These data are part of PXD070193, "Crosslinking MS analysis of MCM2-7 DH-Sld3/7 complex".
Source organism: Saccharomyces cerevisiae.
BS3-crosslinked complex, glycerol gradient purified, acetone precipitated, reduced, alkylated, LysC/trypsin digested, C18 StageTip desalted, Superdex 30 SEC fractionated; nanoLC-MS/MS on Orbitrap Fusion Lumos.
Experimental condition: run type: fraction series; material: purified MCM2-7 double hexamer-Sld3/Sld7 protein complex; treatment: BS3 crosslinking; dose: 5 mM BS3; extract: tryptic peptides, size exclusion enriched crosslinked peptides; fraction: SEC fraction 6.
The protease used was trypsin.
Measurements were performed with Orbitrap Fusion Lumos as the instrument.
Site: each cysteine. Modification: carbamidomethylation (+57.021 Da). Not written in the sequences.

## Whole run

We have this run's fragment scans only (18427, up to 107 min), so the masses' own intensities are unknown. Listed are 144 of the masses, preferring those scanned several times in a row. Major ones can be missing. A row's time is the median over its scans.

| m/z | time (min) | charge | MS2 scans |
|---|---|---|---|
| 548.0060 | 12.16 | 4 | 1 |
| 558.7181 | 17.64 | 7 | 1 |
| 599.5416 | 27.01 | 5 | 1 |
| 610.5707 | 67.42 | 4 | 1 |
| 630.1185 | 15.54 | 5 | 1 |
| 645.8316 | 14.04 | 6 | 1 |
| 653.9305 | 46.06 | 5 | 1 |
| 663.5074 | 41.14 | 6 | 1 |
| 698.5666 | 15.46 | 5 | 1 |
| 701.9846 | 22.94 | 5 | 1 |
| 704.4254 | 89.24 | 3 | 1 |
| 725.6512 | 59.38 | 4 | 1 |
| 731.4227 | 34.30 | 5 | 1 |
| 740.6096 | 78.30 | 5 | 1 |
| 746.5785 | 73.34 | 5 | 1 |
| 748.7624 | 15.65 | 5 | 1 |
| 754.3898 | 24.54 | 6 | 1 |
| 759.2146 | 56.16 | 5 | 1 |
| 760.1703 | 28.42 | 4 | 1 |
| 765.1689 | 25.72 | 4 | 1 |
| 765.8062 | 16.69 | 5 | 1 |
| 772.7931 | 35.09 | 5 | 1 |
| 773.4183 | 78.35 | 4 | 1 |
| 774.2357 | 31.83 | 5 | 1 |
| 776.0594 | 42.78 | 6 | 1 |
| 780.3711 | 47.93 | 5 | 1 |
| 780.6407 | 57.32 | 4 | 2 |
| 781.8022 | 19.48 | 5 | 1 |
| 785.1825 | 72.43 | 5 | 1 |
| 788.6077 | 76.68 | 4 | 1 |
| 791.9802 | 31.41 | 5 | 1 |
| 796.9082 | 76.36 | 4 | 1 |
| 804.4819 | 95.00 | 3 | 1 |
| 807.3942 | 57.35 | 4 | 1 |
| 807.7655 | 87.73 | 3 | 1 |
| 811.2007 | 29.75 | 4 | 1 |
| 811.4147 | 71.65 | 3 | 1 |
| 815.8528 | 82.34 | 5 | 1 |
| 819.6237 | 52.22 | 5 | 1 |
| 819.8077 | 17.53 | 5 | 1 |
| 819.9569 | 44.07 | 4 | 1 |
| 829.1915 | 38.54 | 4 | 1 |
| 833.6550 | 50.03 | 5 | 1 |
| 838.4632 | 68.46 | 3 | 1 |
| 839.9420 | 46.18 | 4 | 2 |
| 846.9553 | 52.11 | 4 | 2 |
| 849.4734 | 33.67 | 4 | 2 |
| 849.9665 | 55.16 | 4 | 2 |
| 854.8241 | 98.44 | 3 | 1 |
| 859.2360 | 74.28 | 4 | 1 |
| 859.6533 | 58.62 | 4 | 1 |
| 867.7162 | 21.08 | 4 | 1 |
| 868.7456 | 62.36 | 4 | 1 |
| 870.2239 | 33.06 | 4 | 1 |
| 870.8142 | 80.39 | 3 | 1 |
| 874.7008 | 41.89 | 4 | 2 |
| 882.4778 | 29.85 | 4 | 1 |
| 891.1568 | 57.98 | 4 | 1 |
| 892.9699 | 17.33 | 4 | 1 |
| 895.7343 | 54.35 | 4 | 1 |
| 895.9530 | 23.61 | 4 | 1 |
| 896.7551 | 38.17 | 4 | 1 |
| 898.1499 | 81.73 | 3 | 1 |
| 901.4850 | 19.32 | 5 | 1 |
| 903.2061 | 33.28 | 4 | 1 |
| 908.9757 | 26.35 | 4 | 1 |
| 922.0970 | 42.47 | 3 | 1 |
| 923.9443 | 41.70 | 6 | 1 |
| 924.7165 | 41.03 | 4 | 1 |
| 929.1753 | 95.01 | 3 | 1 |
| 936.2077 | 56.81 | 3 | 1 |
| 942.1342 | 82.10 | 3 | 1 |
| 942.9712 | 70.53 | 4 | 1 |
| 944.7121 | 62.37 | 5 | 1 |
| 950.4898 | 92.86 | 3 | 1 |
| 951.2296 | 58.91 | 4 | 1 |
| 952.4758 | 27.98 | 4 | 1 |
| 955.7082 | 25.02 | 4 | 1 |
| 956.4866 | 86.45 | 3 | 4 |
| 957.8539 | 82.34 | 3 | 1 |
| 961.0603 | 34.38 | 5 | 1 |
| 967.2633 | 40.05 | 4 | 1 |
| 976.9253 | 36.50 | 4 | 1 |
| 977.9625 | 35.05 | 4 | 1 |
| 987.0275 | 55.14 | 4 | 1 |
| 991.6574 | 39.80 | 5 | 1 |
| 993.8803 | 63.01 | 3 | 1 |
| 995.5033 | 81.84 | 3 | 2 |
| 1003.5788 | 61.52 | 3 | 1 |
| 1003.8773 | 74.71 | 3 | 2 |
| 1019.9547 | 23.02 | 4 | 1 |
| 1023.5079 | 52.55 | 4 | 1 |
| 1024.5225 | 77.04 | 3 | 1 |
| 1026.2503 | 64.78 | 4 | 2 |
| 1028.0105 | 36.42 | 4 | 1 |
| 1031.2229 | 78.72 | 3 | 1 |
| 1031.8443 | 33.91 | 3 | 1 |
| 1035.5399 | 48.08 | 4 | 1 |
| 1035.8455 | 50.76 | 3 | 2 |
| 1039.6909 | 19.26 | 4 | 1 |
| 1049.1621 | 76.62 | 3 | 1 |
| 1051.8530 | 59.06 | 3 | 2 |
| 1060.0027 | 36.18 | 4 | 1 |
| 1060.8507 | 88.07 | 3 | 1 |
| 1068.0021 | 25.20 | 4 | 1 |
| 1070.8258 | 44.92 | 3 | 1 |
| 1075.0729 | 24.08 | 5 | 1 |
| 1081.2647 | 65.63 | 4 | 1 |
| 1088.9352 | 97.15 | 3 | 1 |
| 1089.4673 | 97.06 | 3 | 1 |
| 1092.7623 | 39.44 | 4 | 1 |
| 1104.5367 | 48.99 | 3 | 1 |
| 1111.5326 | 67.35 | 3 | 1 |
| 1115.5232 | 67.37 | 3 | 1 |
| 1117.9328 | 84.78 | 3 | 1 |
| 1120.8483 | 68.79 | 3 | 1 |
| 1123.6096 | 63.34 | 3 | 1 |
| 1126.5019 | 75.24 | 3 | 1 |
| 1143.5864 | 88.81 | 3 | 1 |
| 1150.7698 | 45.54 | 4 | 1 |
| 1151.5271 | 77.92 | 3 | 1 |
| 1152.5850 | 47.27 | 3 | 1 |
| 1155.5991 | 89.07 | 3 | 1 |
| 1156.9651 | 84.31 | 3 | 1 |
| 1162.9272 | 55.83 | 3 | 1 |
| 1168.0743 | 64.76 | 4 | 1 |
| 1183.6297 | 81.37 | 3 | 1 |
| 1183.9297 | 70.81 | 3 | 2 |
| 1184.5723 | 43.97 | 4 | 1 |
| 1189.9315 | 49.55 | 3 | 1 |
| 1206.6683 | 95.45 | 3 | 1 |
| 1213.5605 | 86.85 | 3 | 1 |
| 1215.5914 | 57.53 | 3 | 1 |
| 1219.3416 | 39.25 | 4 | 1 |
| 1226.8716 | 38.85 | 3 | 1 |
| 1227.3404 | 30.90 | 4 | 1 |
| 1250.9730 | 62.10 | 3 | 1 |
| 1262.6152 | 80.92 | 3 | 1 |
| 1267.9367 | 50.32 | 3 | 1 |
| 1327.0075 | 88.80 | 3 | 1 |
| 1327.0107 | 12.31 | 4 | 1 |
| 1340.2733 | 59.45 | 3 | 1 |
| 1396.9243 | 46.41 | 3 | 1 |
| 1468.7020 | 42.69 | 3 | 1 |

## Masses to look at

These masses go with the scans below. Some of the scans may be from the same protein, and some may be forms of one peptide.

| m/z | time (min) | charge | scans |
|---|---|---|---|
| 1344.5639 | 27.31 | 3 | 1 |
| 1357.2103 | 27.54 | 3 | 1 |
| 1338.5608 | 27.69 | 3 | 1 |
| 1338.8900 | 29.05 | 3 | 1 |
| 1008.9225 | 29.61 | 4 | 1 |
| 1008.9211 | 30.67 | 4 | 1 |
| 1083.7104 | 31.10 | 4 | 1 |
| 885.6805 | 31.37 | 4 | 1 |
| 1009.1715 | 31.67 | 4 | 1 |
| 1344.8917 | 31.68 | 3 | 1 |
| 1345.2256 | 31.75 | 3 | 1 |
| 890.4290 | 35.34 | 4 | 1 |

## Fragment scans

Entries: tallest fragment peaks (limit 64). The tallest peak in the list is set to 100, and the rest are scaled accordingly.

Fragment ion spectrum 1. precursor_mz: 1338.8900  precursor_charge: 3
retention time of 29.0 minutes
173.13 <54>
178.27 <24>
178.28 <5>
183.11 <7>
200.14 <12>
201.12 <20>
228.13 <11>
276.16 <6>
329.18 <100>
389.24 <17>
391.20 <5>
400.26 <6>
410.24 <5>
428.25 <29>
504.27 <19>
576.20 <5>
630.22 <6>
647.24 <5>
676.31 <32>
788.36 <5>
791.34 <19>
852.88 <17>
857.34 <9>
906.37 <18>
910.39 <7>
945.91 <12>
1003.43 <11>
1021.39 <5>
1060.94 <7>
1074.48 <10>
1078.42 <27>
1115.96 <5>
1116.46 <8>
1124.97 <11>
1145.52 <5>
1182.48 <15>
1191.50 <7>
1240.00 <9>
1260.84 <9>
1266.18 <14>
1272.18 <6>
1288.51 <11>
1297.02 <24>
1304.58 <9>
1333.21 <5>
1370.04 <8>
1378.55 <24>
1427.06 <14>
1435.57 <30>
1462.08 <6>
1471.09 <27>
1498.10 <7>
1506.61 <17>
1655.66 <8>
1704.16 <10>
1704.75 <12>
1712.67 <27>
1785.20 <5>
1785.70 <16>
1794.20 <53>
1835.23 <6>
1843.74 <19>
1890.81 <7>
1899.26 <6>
Peak annotations: 173.13 (a2), 183.11 (b2-H2O), 200.14 (QV-CO internal), 201.12 (b2), 228.13 (QV internal), 276.16 (y2), 329.18 (b3), 389.24 (y3), 391.20 (QVY internal), 400.26 (a4), 410.24 (b4-H2O), 428.25 (b4), 504.27 (y4), 676.31 (y6), 788.36 (y14^2), 791.34 (y7), 852.88 (y15^2), 906.37 (y8), 910.39 (y16^2), 945.91 (y17^2), 1003.43 (y18^2), 1021.39 (y9), 1060.94 (y19^2), 1074.48 (b10), 1078.42 (y10), 1115.96 (y20-H2O^2), 1116.46 (y20-NH3^2), 1124.97 (y20^2), 1145.52 (b11), 1182.48 (y21^2), 1191.50 (y11), 1240.00 (y22^2), 1272.18 (y34^3), 1288.51 (y23-NH3^2), 1297.02 (y23^2), 1304.58 (y12), 1333.21 (prec-NH3^3), 1370.04 (y24-NH3^2), 1378.55 (y24^2), 1427.06 (y25-NH3^2), 1435.57 (y25^2), 1462.08 (y26-H2O^2), 1471.09 (y26^2), 1498.10 (y27-NH3^2), 1506.61 (y27^2), 1655.66 (y30^2), 1704.16 (y31-NH3^2), 1704.75 (y15), 1712.67 (y31^2), 1785.20 (y32-H2O^2), 1785.70 (y32-NH3^2), 1794.20 (y32^2), 1835.23 (y33-NH3^2), 1843.74 (y33^2), 1890.81 (y17), 1899.26 (y34-NH3^2)
Potential peptides:
1) SIQVYNSNN(-nh3)AANYNDDQDDADERDLLGDDDGDDLEK - 35%
2) SIQVYNSN(-nh3)NAANYNDDQDDADERDLLGDDDGDDLEK - 35%
The site of the modification is ambiguous.
Protein: DNA replication licensing factor MCM3 (MCM3, P24279), if the peptide is right

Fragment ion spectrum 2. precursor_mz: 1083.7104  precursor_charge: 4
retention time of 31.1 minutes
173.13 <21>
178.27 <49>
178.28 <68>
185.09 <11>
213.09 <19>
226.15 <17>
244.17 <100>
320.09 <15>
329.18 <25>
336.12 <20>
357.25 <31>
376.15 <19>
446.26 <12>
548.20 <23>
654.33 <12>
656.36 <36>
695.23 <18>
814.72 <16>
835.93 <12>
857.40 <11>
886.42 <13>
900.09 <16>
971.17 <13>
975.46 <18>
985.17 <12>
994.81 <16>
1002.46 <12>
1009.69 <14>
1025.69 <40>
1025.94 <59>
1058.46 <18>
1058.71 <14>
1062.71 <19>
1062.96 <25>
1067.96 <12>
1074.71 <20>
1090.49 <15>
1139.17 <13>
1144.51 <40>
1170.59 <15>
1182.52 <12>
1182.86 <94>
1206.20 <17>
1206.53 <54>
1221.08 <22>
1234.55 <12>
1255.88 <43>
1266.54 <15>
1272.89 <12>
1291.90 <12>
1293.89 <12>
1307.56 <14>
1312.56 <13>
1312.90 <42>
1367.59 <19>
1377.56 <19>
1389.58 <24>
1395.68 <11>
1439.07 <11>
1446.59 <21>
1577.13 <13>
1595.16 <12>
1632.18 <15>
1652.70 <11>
Peak annotations: 173.13 (a2), 329.18 (b3), 446.26 (y3), 975.46 (y8), 1002.46 (y17^2), 1090.49 (y9), 1377.56 (y12), 1389.58 (y24^2), 1446.59 (y25^2)
Potential peptides:
1) SIQVYNSNNAANYNDDQDDADERDLLGDDDGDDLEK(ac)EK picked at isotope +1 - 25%
2) SIQVYNSNNAANYNDDQDDADERDLLGDDDGDDLEKEK(ac) picked at isotope +1 - 5%
3) SIQVYNSN(deam)NAANYNDDQDDADERDLLGDDDGDDLEK(ac)EK - 5%
4) SIQVYN(deam)SNNAANYNDDQDDADERDLLGDDDGDDLEK(ac)EK - 5%
Protein: DNA replication licensing factor MCM3 (MCM3, P24279), if the peptide is right

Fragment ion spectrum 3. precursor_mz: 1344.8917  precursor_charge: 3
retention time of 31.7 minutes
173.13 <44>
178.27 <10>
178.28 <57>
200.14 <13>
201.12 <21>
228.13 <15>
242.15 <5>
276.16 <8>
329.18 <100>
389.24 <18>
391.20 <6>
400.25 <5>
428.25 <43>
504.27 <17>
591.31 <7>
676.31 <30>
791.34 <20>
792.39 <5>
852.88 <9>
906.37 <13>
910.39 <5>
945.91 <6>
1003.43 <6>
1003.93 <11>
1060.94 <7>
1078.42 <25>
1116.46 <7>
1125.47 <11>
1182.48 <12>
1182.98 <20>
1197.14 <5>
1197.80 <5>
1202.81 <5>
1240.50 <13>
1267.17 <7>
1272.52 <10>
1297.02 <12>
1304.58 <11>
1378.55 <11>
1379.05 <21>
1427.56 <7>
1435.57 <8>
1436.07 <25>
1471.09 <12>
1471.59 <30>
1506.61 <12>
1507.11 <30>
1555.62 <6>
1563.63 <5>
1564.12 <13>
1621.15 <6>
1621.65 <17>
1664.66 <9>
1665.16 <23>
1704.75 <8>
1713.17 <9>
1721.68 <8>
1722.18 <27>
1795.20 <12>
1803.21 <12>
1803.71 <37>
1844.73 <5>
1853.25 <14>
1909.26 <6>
Peak annotations: 173.13 (a2), 200.14 (QV-CO internal), 201.12 (b2), 228.13 (QV internal), 242.15 (IQ internal), 276.16 (y2), 329.18 (b3), 389.24 (y3), 391.20 (QVY internal), 400.25 (a4), 428.25 (b4), 504.27 (y4), 591.31 (b5), 676.31 (y6), 791.34 (y7), 792.39 (b7), 852.88 (y15^2), 906.37 (y8), 910.39 (y16^2), 945.91 (y17^2), 1003.43 (y18^2), 1003.93 (y18^2 iso1), 1060.94 (y19^2), 1078.42 (y10), 1116.46 (y20-NH3^2), 1182.48 (y21^2), 1182.98 (y21^2 iso1), 1297.02 (y23^2), 1304.58 (y12), 1378.55 (y24^2), 1379.05 (y24^2 iso1), 1435.57 (y25^2), 1436.07 (y25^2 iso1), 1471.09 (y26^2), 1471.59 (y26^2 iso1), 1506.61 (y27^2), 1507.11 (y27^2 iso1), 1621.15 (y29^2), 1621.65 (y29^2 iso1), 1664.66 (y30^2), 1665.16 (y30^2 iso1), 1704.75 (y15), 1713.17 (y31-NH3^2), 1721.68 (y31^2), 1722.18 (y31^2 iso1), 1803.21 (y32^2), 1803.71 (y32^2 iso1)
Potential peptides:
1) SIQVYNSNN(deam)AANYNDDQDDADERDLLGDDDGDDLEK - 45%
2) SIQVYNSN(deam)NAANYNDDQDDADERDLLGDDDGDDLEK - 35%
3) SIQVYNSNNAAN(deam)YNDDQDDADERDLLGDDDGDDLEK - 15%
4) SIQVYNSNNAANYNDDQ(deam)DDADERDLLGDDDGDDLEK - 5%
The site of the modification is ambiguous.
Protein: DNA replication licensing factor MCM3 (MCM3, P24279)

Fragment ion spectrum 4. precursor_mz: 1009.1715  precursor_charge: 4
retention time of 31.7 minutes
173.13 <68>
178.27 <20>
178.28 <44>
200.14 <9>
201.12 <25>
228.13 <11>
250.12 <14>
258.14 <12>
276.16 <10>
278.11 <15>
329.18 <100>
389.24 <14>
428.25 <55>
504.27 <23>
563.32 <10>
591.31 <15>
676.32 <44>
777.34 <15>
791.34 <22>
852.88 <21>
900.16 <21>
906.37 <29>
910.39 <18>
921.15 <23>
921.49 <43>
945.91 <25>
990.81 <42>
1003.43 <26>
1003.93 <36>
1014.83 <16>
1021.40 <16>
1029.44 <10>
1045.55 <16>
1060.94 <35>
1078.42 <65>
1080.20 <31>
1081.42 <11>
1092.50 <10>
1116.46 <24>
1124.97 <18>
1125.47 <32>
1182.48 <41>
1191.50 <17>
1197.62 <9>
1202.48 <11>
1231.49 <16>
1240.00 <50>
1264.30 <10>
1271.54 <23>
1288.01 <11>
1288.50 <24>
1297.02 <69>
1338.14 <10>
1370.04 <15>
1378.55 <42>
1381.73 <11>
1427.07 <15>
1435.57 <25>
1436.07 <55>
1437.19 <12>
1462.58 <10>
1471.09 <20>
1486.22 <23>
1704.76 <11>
Peak annotations: 173.13 (a2), 200.14 (QV-CO internal), 201.12 (b2), 228.13 (QV internal), 250.12 (YN-CO internal), 258.14 (y2-H2O), 276.16 (y2), 278.11 (YN internal), 329.18 (b3), 389.24 (y3), 428.25 (b4), 504.27 (y4), 563.32 (a5), 591.31 (b5), 676.32 (y6), 791.34 (y7), 852.88 (y15^2), 906.37 (y8), 910.39 (y16^2), 945.91 (y17^2), 1003.43 (y18^2), 1003.93 (y18^2 iso1), 1021.40 (y9), 1060.94 (y19^2), 1078.42 (y10), 1092.50 (b10), 1116.46 (y20-NH3^2), 1124.97 (y20^2), 1125.47 (y20^2 iso1), 1182.48 (y21^2), 1191.50 (y11), 1202.48 (y32^3), 1231.49 (y22-NH3^2), 1240.00 (y22^2), 1288.01 (y23-H2O^2), 1288.50 (y23-NH3^2), 1297.02 (y23^2), 1370.04 (y24-NH3^2), 1378.55 (y24^2), 1427.07 (y25-NH3^2), 1435.57 (y25^2), 1436.07 (y25^2 iso1), 1462.58 (y26-NH3^2), 1471.09 (y26^2), 1704.76 (y15)
Potential peptides:
1) SIQVYNSN(deam)NAANYNDDQDDADERDLLGDDDGDDLEK picked at isotope +1 - 55%
2) SIQVYNSNN(deam)AANYNDDQDDADERDLLGDDDGDDLEK picked at isotope +1 - 35%
Protein: DNA replication licensing factor MCM3 (MCM3, P24279)

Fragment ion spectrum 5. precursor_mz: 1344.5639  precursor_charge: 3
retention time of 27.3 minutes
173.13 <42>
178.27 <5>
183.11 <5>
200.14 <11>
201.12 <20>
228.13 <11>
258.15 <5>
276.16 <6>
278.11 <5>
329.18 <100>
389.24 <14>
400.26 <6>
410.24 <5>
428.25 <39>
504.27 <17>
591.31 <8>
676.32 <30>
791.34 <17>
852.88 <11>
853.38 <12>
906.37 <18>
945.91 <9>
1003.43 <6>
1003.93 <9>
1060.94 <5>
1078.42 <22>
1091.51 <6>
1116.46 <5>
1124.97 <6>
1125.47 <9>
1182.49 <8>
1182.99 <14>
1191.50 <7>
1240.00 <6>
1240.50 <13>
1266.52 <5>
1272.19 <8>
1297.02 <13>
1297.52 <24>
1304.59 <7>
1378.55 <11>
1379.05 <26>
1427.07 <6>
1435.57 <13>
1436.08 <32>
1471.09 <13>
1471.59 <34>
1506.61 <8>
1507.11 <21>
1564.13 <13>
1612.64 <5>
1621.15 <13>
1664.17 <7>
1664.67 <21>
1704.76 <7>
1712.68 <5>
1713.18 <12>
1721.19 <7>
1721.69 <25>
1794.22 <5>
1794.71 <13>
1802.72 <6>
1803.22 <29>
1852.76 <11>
Peak annotations: 173.13 (a2), 183.11 (b2-H2O), 200.14 (QV-CO internal), 201.12 (b2), 228.13 (QV internal), 258.15 (y2-H2O), 276.16 (y2), 278.11 (YN internal), 329.18 (b3), 389.24 (y3), 400.26 (a4), 410.24 (b4-H2O), 428.25 (b4), 504.27 (y4), 591.31 (b5), 676.32 (y6), 791.34 (y7), 852.88 (y15^2), 853.38 (y15^2 iso1), 906.37 (y8), 945.91 (y17^2), 1003.43 (y18^2), 1003.93 (y18^2 iso1), 1060.94 (y19^2), 1078.42 (y10), 1091.51 (b10), 1116.46 (y20-NH3^2), 1124.97 (y20^2), 1125.47 (y20^2 iso1), 1182.49 (y21^2), 1182.99 (y21^2 iso1), 1191.50 (y11), 1240.00 (y22^2), 1240.50 (y22^2 iso1), 1297.02 (y23^2), 1297.52 (y23^2 iso1), 1304.59 (y12), 1378.55 (y24^2), 1379.05 (y24^2 iso1), 1427.07 (y25-NH3^2), 1435.57 (y25^2), 1436.08 (y25^2 iso1), 1471.09 (y26^2), 1471.59 (y26^2 iso1), 1506.61 (y27^2), 1507.11 (y27^2 iso1), 1664.17 (y30^2), 1664.67 (y30^2 iso1), 1704.76 (y15), 1712.68 (y31-NH3^2), 1713.18 (y31-NH3^2 iso1), 1721.19 (y31^2), 1721.69 (y31^2 iso1), 1794.22 (y32-NH3^2), 1794.71 (y32-NH3^2 iso1), 1802.72 (y32^2)
Potential peptides:
1) SIQVYNSNNAANYNDDQDDADERDLLGDDDGDDLEK - 99%
Protein: DNA replication licensing factor MCM3 (MCM3, P24279)

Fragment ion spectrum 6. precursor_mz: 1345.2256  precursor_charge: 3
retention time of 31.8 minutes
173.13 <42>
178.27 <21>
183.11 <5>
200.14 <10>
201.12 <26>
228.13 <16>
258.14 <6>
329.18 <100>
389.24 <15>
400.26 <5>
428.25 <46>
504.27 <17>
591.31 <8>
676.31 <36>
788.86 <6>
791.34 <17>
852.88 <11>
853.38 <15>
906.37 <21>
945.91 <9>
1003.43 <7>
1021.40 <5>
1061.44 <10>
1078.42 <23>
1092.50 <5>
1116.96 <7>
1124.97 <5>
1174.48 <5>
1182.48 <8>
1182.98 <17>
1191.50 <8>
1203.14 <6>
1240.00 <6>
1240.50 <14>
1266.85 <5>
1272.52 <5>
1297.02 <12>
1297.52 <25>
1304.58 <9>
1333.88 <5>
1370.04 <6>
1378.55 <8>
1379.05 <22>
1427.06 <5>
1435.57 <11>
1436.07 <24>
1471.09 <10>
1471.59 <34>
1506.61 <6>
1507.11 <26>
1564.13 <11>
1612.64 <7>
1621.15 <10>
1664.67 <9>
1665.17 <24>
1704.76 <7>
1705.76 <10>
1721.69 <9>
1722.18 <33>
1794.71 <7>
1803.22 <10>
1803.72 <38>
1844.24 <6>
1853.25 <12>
Peak annotations: 173.13 (a2), 183.11 (b2-H2O), 200.14 (QV-CO internal), 201.12 (b2), 228.13 (QV internal), 258.14 (y2-H2O), 329.18 (b3), 389.24 (y3), 400.26 (a4), 428.25 (b4), 504.27 (y4), 591.31 (b5), 676.31 (y6), 791.34 (y7), 852.88 (y15^2), 853.38 (y15^2 iso1), 906.37 (y8), 945.91 (y17^2), 1003.43 (y18^2), 1021.40 (y9), 1078.42 (y10), 1092.50 (b10), 1124.97 (y20^2), 1174.48 (y11-NH3), 1182.48 (y21^2), 1182.98 (y21^2 iso1), 1191.50 (y11), 1240.00 (y22^2), 1240.50 (y22^2 iso1), 1297.02 (y23^2), 1297.52 (y23^2 iso1), 1304.58 (y12), 1370.04 (y24-NH3^2), 1378.55 (y24^2), 1379.05 (y24^2 iso1), 1427.06 (y25-NH3^2), 1435.57 (y25^2), 1436.07 (y25^2 iso1), 1471.09 (y26^2), 1471.59 (y26^2 iso1), 1506.61 (y27^2), 1507.11 (y27^2 iso1), 1621.15 (y29^2), 1664.67 (y30^2), 1665.17 (y30^2 iso1), 1704.76 (y15), 1705.76 (y15 iso1), 1721.69 (y31^2), 1722.18 (y31^2 iso1), 1794.71 (y32-NH3^2), 1803.22 (y32^2), 1803.72 (y32^2 iso1), 1844.24 (y33-NH3^2)
Potential peptides:
1) SIQVYNSN(deam)NAANYNDDQDDADERDLLGDDDGDDLEK picked at isotope +1 - 55%
2) SIQVYN(deam)SNNAAN(deam)YNDDQDDADERDLLGDDDGDDLEK - 15%
3) SIQVYN(deam)SNNAANYN(deam)DDQDDADERDLLGDDDGDDLEK - 5%
Protein: DNA replication licensing factor MCM3 (MCM3, P24279), if the peptide is right

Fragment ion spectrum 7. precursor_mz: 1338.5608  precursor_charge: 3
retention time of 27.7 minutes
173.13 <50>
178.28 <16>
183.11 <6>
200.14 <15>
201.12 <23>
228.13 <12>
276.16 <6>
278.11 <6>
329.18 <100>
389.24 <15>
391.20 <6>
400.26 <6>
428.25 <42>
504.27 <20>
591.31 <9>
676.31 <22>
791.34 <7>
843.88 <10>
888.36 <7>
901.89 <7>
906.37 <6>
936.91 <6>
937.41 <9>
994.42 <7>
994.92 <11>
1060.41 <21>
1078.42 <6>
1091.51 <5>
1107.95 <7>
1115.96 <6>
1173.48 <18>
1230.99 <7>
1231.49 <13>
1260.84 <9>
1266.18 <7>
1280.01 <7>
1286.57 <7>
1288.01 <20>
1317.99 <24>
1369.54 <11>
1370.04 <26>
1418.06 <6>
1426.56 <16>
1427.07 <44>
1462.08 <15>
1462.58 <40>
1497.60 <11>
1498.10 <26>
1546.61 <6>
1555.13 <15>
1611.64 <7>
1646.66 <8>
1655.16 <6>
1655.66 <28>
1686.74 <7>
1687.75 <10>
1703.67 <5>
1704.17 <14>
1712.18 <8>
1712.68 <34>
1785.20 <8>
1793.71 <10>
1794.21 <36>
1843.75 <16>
Peak annotations: -
Potential peptides: none found

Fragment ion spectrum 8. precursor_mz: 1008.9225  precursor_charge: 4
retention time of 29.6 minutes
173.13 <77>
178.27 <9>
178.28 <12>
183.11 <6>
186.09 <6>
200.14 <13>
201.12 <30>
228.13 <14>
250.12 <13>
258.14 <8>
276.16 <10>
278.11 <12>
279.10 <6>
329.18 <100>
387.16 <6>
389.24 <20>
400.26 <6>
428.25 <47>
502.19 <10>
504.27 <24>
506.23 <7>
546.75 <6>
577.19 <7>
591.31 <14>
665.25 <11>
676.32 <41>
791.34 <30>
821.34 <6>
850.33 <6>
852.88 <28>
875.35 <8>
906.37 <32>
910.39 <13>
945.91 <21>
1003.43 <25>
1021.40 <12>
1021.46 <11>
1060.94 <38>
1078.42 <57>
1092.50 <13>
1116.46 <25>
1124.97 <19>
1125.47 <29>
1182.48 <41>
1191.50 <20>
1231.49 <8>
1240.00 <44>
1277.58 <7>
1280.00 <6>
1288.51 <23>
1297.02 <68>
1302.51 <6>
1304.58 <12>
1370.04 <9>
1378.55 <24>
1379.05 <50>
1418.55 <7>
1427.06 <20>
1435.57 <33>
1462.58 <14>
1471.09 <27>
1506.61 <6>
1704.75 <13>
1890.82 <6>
Peak annotations: 173.13 (a2), 183.11 (b2-H2O), 186.09 (NA internal), 200.14 (QV-CO internal), 201.12 (b2), 228.13 (QV internal), 250.12 (YN-CO internal), 258.14 (y2-H2O), 276.16 (y2), 278.11 (YN internal), 329.18 (b3), 389.24 (y3), 400.26 (a4), 428.25 (b4), 504.27 (y4), 591.31 (b5), 676.32 (y6), 791.34 (y7), 852.88 (y15^2), 906.37 (y8), 910.39 (y16^2), 945.91 (y17^2), 1003.43 (y18^2), 1021.40 (y9), 1021.46 (b9), 1060.94 (y19^2), 1078.42 (y10), 1092.50 (b10), 1116.46 (y20-NH3^2), 1124.97 (y20^2), 1125.47 (y20^2 iso1), 1182.48 (y21^2), 1191.50 (y11), 1231.49 (y22-NH3^2), 1240.00 (y22^2), 1277.58 (b12), 1288.51 (y23-NH3^2), 1297.02 (y23^2), 1304.58 (y12), 1370.04 (y24-NH3^2), 1378.55 (y24^2), 1379.05 (y24^2 iso1), 1427.06 (y25-NH3^2), 1435.57 (y25^2), 1462.58 (y26-NH3^2), 1471.09 (y26^2), 1506.61 (y27^2), 1704.75 (y15), 1890.82 (y17)
Potential peptides:
1) SIQVYNSN(deam)NAANYNDDQDDADERDLLGDDDGDDLEK - 40%
2) SIQVYN(deam)SNNAANYNDDQDDADERDLLGDDDGDDLEK - 30%
3) SIQVYNSNN(deam)AANYNDDQDDADERDLLGDDDGDDLEK - 30%
The site of the modification is ambiguous.
Protein: DNA replication licensing factor MCM3 (MCM3, P24279)

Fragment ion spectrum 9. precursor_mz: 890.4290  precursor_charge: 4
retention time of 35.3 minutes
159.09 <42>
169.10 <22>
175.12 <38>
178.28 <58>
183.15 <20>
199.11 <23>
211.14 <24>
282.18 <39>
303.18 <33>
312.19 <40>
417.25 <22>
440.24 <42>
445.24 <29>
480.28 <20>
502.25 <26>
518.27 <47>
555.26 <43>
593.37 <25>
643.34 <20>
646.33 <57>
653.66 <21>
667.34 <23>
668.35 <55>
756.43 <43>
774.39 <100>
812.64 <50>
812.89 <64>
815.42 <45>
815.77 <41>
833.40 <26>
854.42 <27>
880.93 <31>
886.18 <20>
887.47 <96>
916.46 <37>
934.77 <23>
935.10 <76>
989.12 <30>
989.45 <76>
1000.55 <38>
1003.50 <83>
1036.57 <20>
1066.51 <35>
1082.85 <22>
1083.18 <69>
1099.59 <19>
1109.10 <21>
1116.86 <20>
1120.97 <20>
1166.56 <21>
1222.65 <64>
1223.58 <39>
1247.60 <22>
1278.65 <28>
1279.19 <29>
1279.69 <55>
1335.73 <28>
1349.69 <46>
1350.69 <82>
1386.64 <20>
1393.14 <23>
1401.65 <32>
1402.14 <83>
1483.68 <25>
Peak annotations: 169.10 (PA internal), 175.12 (y1), 183.15 (a2), 199.11 (PT internal), 211.14 (b2), 282.18 (PAI internal), 303.18 (y2), 312.19 (b3), 440.24 (y3), 445.24 (PAIY internal), 480.28 (b5), 502.25 (y8^2), 555.26 (y4), 593.37 (b6), 643.34 (PTPAIY internal), 653.66 (y16^3), 668.35 (y5), 756.43 (b7), 812.64 (y28^4), 812.89 (y28^4 iso1), 815.42 (y6), 886.18 (prec-NH3^4), 916.46 (y7), 935.10 (y24^3), 989.45 (y25^3), 1003.50 (y8), 1083.18 (y28^3), 1116.86 (y29^3), 1166.56 (y9), 1223.58 (y10), 1386.64 (y11), 1393.14 (y24-H2O^2), 1402.14 (y24^2), 1483.68 (y25^2)
Potential peptides:
1) IPTPAIYPTEDTEGN(deam)KLTTEYGYSTFIDHQR - 70%
2) IPTPAIYPTEDTEGNKLTTEYGYSTFIDHQR picked at isotope +1 - 10%
A deamidated peptide is hard to tell from a heavier isotope of the unmodified one.
Protein: DNA replication licensing factor MCM3 (MCM3, P24279), if the peptide is right

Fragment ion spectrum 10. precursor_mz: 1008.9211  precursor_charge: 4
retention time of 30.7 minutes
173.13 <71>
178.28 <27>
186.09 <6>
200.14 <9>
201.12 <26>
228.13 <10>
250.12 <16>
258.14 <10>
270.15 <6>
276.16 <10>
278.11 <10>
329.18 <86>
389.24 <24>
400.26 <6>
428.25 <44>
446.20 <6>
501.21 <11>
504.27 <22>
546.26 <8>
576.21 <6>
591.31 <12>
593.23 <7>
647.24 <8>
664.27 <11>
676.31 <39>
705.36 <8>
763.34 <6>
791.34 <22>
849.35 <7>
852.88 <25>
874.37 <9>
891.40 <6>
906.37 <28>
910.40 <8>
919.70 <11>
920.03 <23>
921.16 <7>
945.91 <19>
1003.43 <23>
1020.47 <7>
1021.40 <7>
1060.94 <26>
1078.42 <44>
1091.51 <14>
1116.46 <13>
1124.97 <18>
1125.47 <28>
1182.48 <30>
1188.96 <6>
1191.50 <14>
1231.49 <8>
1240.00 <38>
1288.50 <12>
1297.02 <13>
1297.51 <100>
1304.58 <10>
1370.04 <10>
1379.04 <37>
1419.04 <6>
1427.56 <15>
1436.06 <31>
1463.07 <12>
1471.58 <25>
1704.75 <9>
Relative to scan 5, the neutral mass is about 0.99 Da heavier. Shared peaks include scan 5's y15, y15^2, y17^2, y18^2, y19^2, y20^2, y21^2 and y22^2. Moved by the same mass, divided by the ion's charge: scan 5's y23^2 to 1297.51, y24^2 to 1379.04, y25^2 to 1436.06, y26^2 to 1471.58.
Peak annotations: 173.13 (a2), 186.09 (NA internal), 200.14 (QV-CO internal), 201.12 (b2), 228.13 (QV internal), 250.12 (YN-CO internal), 258.14 (y2-H2O), 276.16 (y2), 278.11 (YN internal), 329.18 (b3), 389.24 (y3), 400.26 (a4), 428.25 (b4), 504.27 (y4), 591.31 (b5), 676.31 (y6), 705.36 (b6), 791.34 (y7), 852.88 (y15^2), 906.37 (y8), 910.40 (y16^2), 919.70 (y24^3), 920.03 (y24^3 iso1), 945.91 (y17^2), 1003.43 (y18^2), 1020.47 (b9), 1021.40 (y9), 1060.94 (y19^2), 1078.42 (y10), 1091.51 (b10), 1116.46 (y20-NH3^2), 1124.97 (y20^2), 1125.47 (y20^2 iso1), 1182.48 (y21^2), 1191.50 (y11), 1231.49 (y22-NH3^2), 1240.00 (y22^2), 1288.50 (y23-H2O^2), 1297.51 (y23^2), 1304.58 (y12), 1370.04 (y24-H2O^2), 1379.04 (y24^2), 1427.56 (y25-NH3^2), 1436.06 (y25^2), 1463.07 (y26-NH3^2), 1471.58 (y26^2), 1704.75 (y15)
Potential peptides:
1) SIQVYNSNNAANYN(deam)DDQDDADERDLLGDDDGDDLEK - 85%
2) SIQVYNSNNAAN(deam)YNDDQDDADERDLLGDDDGDDLEK - 10%
The site of the modification is ambiguous.
Protein: DNA replication licensing factor MCM3 (MCM3, P24279)

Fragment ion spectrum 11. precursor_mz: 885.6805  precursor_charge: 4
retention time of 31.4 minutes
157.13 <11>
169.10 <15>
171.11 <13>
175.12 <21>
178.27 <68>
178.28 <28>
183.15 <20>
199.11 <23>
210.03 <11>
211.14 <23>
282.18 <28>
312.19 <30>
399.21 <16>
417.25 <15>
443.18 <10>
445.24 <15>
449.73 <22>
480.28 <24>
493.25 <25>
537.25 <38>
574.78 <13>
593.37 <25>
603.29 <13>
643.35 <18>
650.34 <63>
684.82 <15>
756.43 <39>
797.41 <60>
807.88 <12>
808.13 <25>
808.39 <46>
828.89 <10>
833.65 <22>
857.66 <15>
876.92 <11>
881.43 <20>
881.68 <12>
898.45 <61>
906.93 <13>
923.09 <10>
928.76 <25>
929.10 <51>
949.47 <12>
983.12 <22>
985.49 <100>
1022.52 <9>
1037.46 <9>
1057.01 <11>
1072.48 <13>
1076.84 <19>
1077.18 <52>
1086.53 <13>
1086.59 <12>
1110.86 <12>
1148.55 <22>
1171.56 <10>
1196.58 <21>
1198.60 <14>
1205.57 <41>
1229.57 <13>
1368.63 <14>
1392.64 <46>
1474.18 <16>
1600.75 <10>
Peak annotations: 169.10 (PA internal), 171.11 (PT-CO internal), 175.12 (y1), 183.15 (a2), 199.11 (PT internal), 211.14 (b2), 282.18 (PAI internal), 312.19 (b3), 399.21 (y6^2), 443.18 (PTED internal), 445.24 (PAIY internal), 449.73 (y7^2), 480.28 (b5), 493.25 (y8^2), 537.25 (y4), 574.78 (y9^2), 593.37 (b6), 603.29 (y10^2), 643.35 (PTPAIY internal), 650.34 (y5), 684.82 (y11^2), 756.43 (b7), 797.41 (y6), 807.88 (y28^4), 808.13 (y28^4 iso1), 808.39 (y28^4 iso2), 881.43 (prec-NH3^4), 881.68 (prec-NH3^4 iso1), 898.45 (y7), 906.93 (y15^2), 928.76 (y24^3), 929.10 (y24^3 iso1), 983.12 (y25^3), 985.49 (y8), 1076.84 (y28^3), 1077.18 (y28^3 iso1), 1086.53 (b20^2), 1148.55 (y9), 1171.56 (y20^2), 1196.58 (b22^2), 1198.60 (b11), 1205.57 (y10), 1368.63 (y11), 1392.64 (y24^2), 1474.18 (y25^2)
Potential peptides:
1) IPTPAIYPTEDTEGNKLTTEYGYSTFID(-h2o)HQR - 85%
Protein: DNA replication licensing factor MCM3 (MCM3, P24279)

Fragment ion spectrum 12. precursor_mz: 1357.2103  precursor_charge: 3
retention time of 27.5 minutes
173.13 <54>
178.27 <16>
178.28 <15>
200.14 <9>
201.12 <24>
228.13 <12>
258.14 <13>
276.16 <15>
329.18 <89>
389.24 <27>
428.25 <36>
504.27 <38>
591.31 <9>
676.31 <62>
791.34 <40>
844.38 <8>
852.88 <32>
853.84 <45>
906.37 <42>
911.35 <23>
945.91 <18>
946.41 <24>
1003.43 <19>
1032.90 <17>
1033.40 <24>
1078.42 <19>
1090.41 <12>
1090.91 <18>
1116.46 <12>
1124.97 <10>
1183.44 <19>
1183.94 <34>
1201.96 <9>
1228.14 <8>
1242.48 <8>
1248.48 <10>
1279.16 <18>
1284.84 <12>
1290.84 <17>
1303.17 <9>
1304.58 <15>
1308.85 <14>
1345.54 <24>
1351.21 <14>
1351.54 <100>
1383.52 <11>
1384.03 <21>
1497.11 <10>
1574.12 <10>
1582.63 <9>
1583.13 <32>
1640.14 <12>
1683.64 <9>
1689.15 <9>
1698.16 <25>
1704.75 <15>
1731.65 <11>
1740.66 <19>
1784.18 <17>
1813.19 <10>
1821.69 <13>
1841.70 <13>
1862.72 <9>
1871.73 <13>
Peak annotations: 173.13 (a2), 200.14 (QV-CO internal), 201.12 (b2), 228.13 (QV internal), 258.14 (y2-H2O), 276.16 (y2), 329.18 (b3), 389.24 (y3), 428.25 (b4), 504.27 (y4), 591.31 (b5), 676.31 (y6), 791.34 (y7), 852.88 (y15^2), 906.37 (y8), 945.91 (y17^2), 946.41 (y17^2 iso1), 1003.43 (y18^2), 1078.42 (y10), 1116.46 (y20-NH3^2), 1124.97 (y20^2), 1304.58 (y12), 1351.21 (prec-H2O^3), 1351.54 (prec-NH3^3), 1383.52 (b24^2), 1384.03 (b24^2 iso1), 1574.12 (b28-NH3^2), 1582.63 (b28^2), 1583.13 (b28^2 iso1), 1640.14 (b29^2), 1689.15 (b30-NH3^2), 1704.75 (y15), 1731.65 (y31-NH3^2), 1813.19 (y32-NH3^2), 1821.69 (b16), 1862.72 (y33-NH3^2)
Potential peptides:
1) SIQVYNSNNAANYNDDQDDADERDLLGDDDGDDLEK, carrying a calcium ion in place of two protons (+37.947 Da) at an undetermined site - 40%
Protein: DNA replication licensing factor MCM3 (MCM3, P24279), if the peptide is right

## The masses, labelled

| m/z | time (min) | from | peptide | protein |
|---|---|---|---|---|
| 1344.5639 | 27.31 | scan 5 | SIQVYNSNNAANYNDDQDDADERDLLGDDDGDDLEK | MCM3 |
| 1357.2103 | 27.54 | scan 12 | SIQVYNSNNAANYNDDQDDADERDLLGDDDGDDLEK with a calcium ion in place of two protons (+37.947 Da) (unlocalised) (only a guess) | MCM3, if the peptide is right |
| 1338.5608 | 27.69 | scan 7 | unlabelled | - |
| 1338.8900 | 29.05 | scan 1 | SIQVYNSNN(-nh3)AANYNDDQDDADERDLLGDDDGDDLEK (only a guess) | MCM3, if the peptide is right |
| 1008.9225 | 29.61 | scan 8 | SIQVYNSN(deam)NAANYNDDQDDADERDLLGDDDGDDLEK (site uncertain) | MCM3 |
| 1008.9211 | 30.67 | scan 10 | SIQVYNSNNAANYN(deam)DDQDDADERDLLGDDDGDDLEK (site uncertain) | MCM3 |
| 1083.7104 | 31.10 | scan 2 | SIQVYNSNNAANYNDDQDDADERDLLGDDDGDDLEK(ac)EK picked at isotope +1 (only a guess) | MCM3, if the peptide is right |
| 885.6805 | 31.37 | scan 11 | IPTPAIYPTEDTEGNKLTTEYGYSTFID(-h2o)HQR | MCM3 |
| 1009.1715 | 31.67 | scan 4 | SIQVYNSN(deam)NAANYNDDQDDADERDLLGDDDGDDLEK picked at isotope +1 (uncertain) | MCM3 |
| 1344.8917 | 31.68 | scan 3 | SIQVYNSNN(deam)AANYNDDQDDADERDLLGDDDGDDLEK (site uncertain) | MCM3 |
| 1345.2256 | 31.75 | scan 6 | SIQVYNSN(deam)NAANYNDDQDDADERDLLGDDDGDDLEK picked at isotope +1 (uncertain) | MCM3, if the peptide is right |
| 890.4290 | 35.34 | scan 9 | IPTPAIYPTEDTEGN(deam)KLTTEYGYSTFIDHQR (uncertain) | MCM3, if the peptide is right |

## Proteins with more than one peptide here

- Scans 3, 4, 5, 8, 10 and 11: 2 peptides of DNA replication licensing factor MCM3 (MCM3, P24279). These scans cover residues 44-79 and 225-255 of its 971 residues. Scans 1, 2, 6, 9 and 12 may belong here too.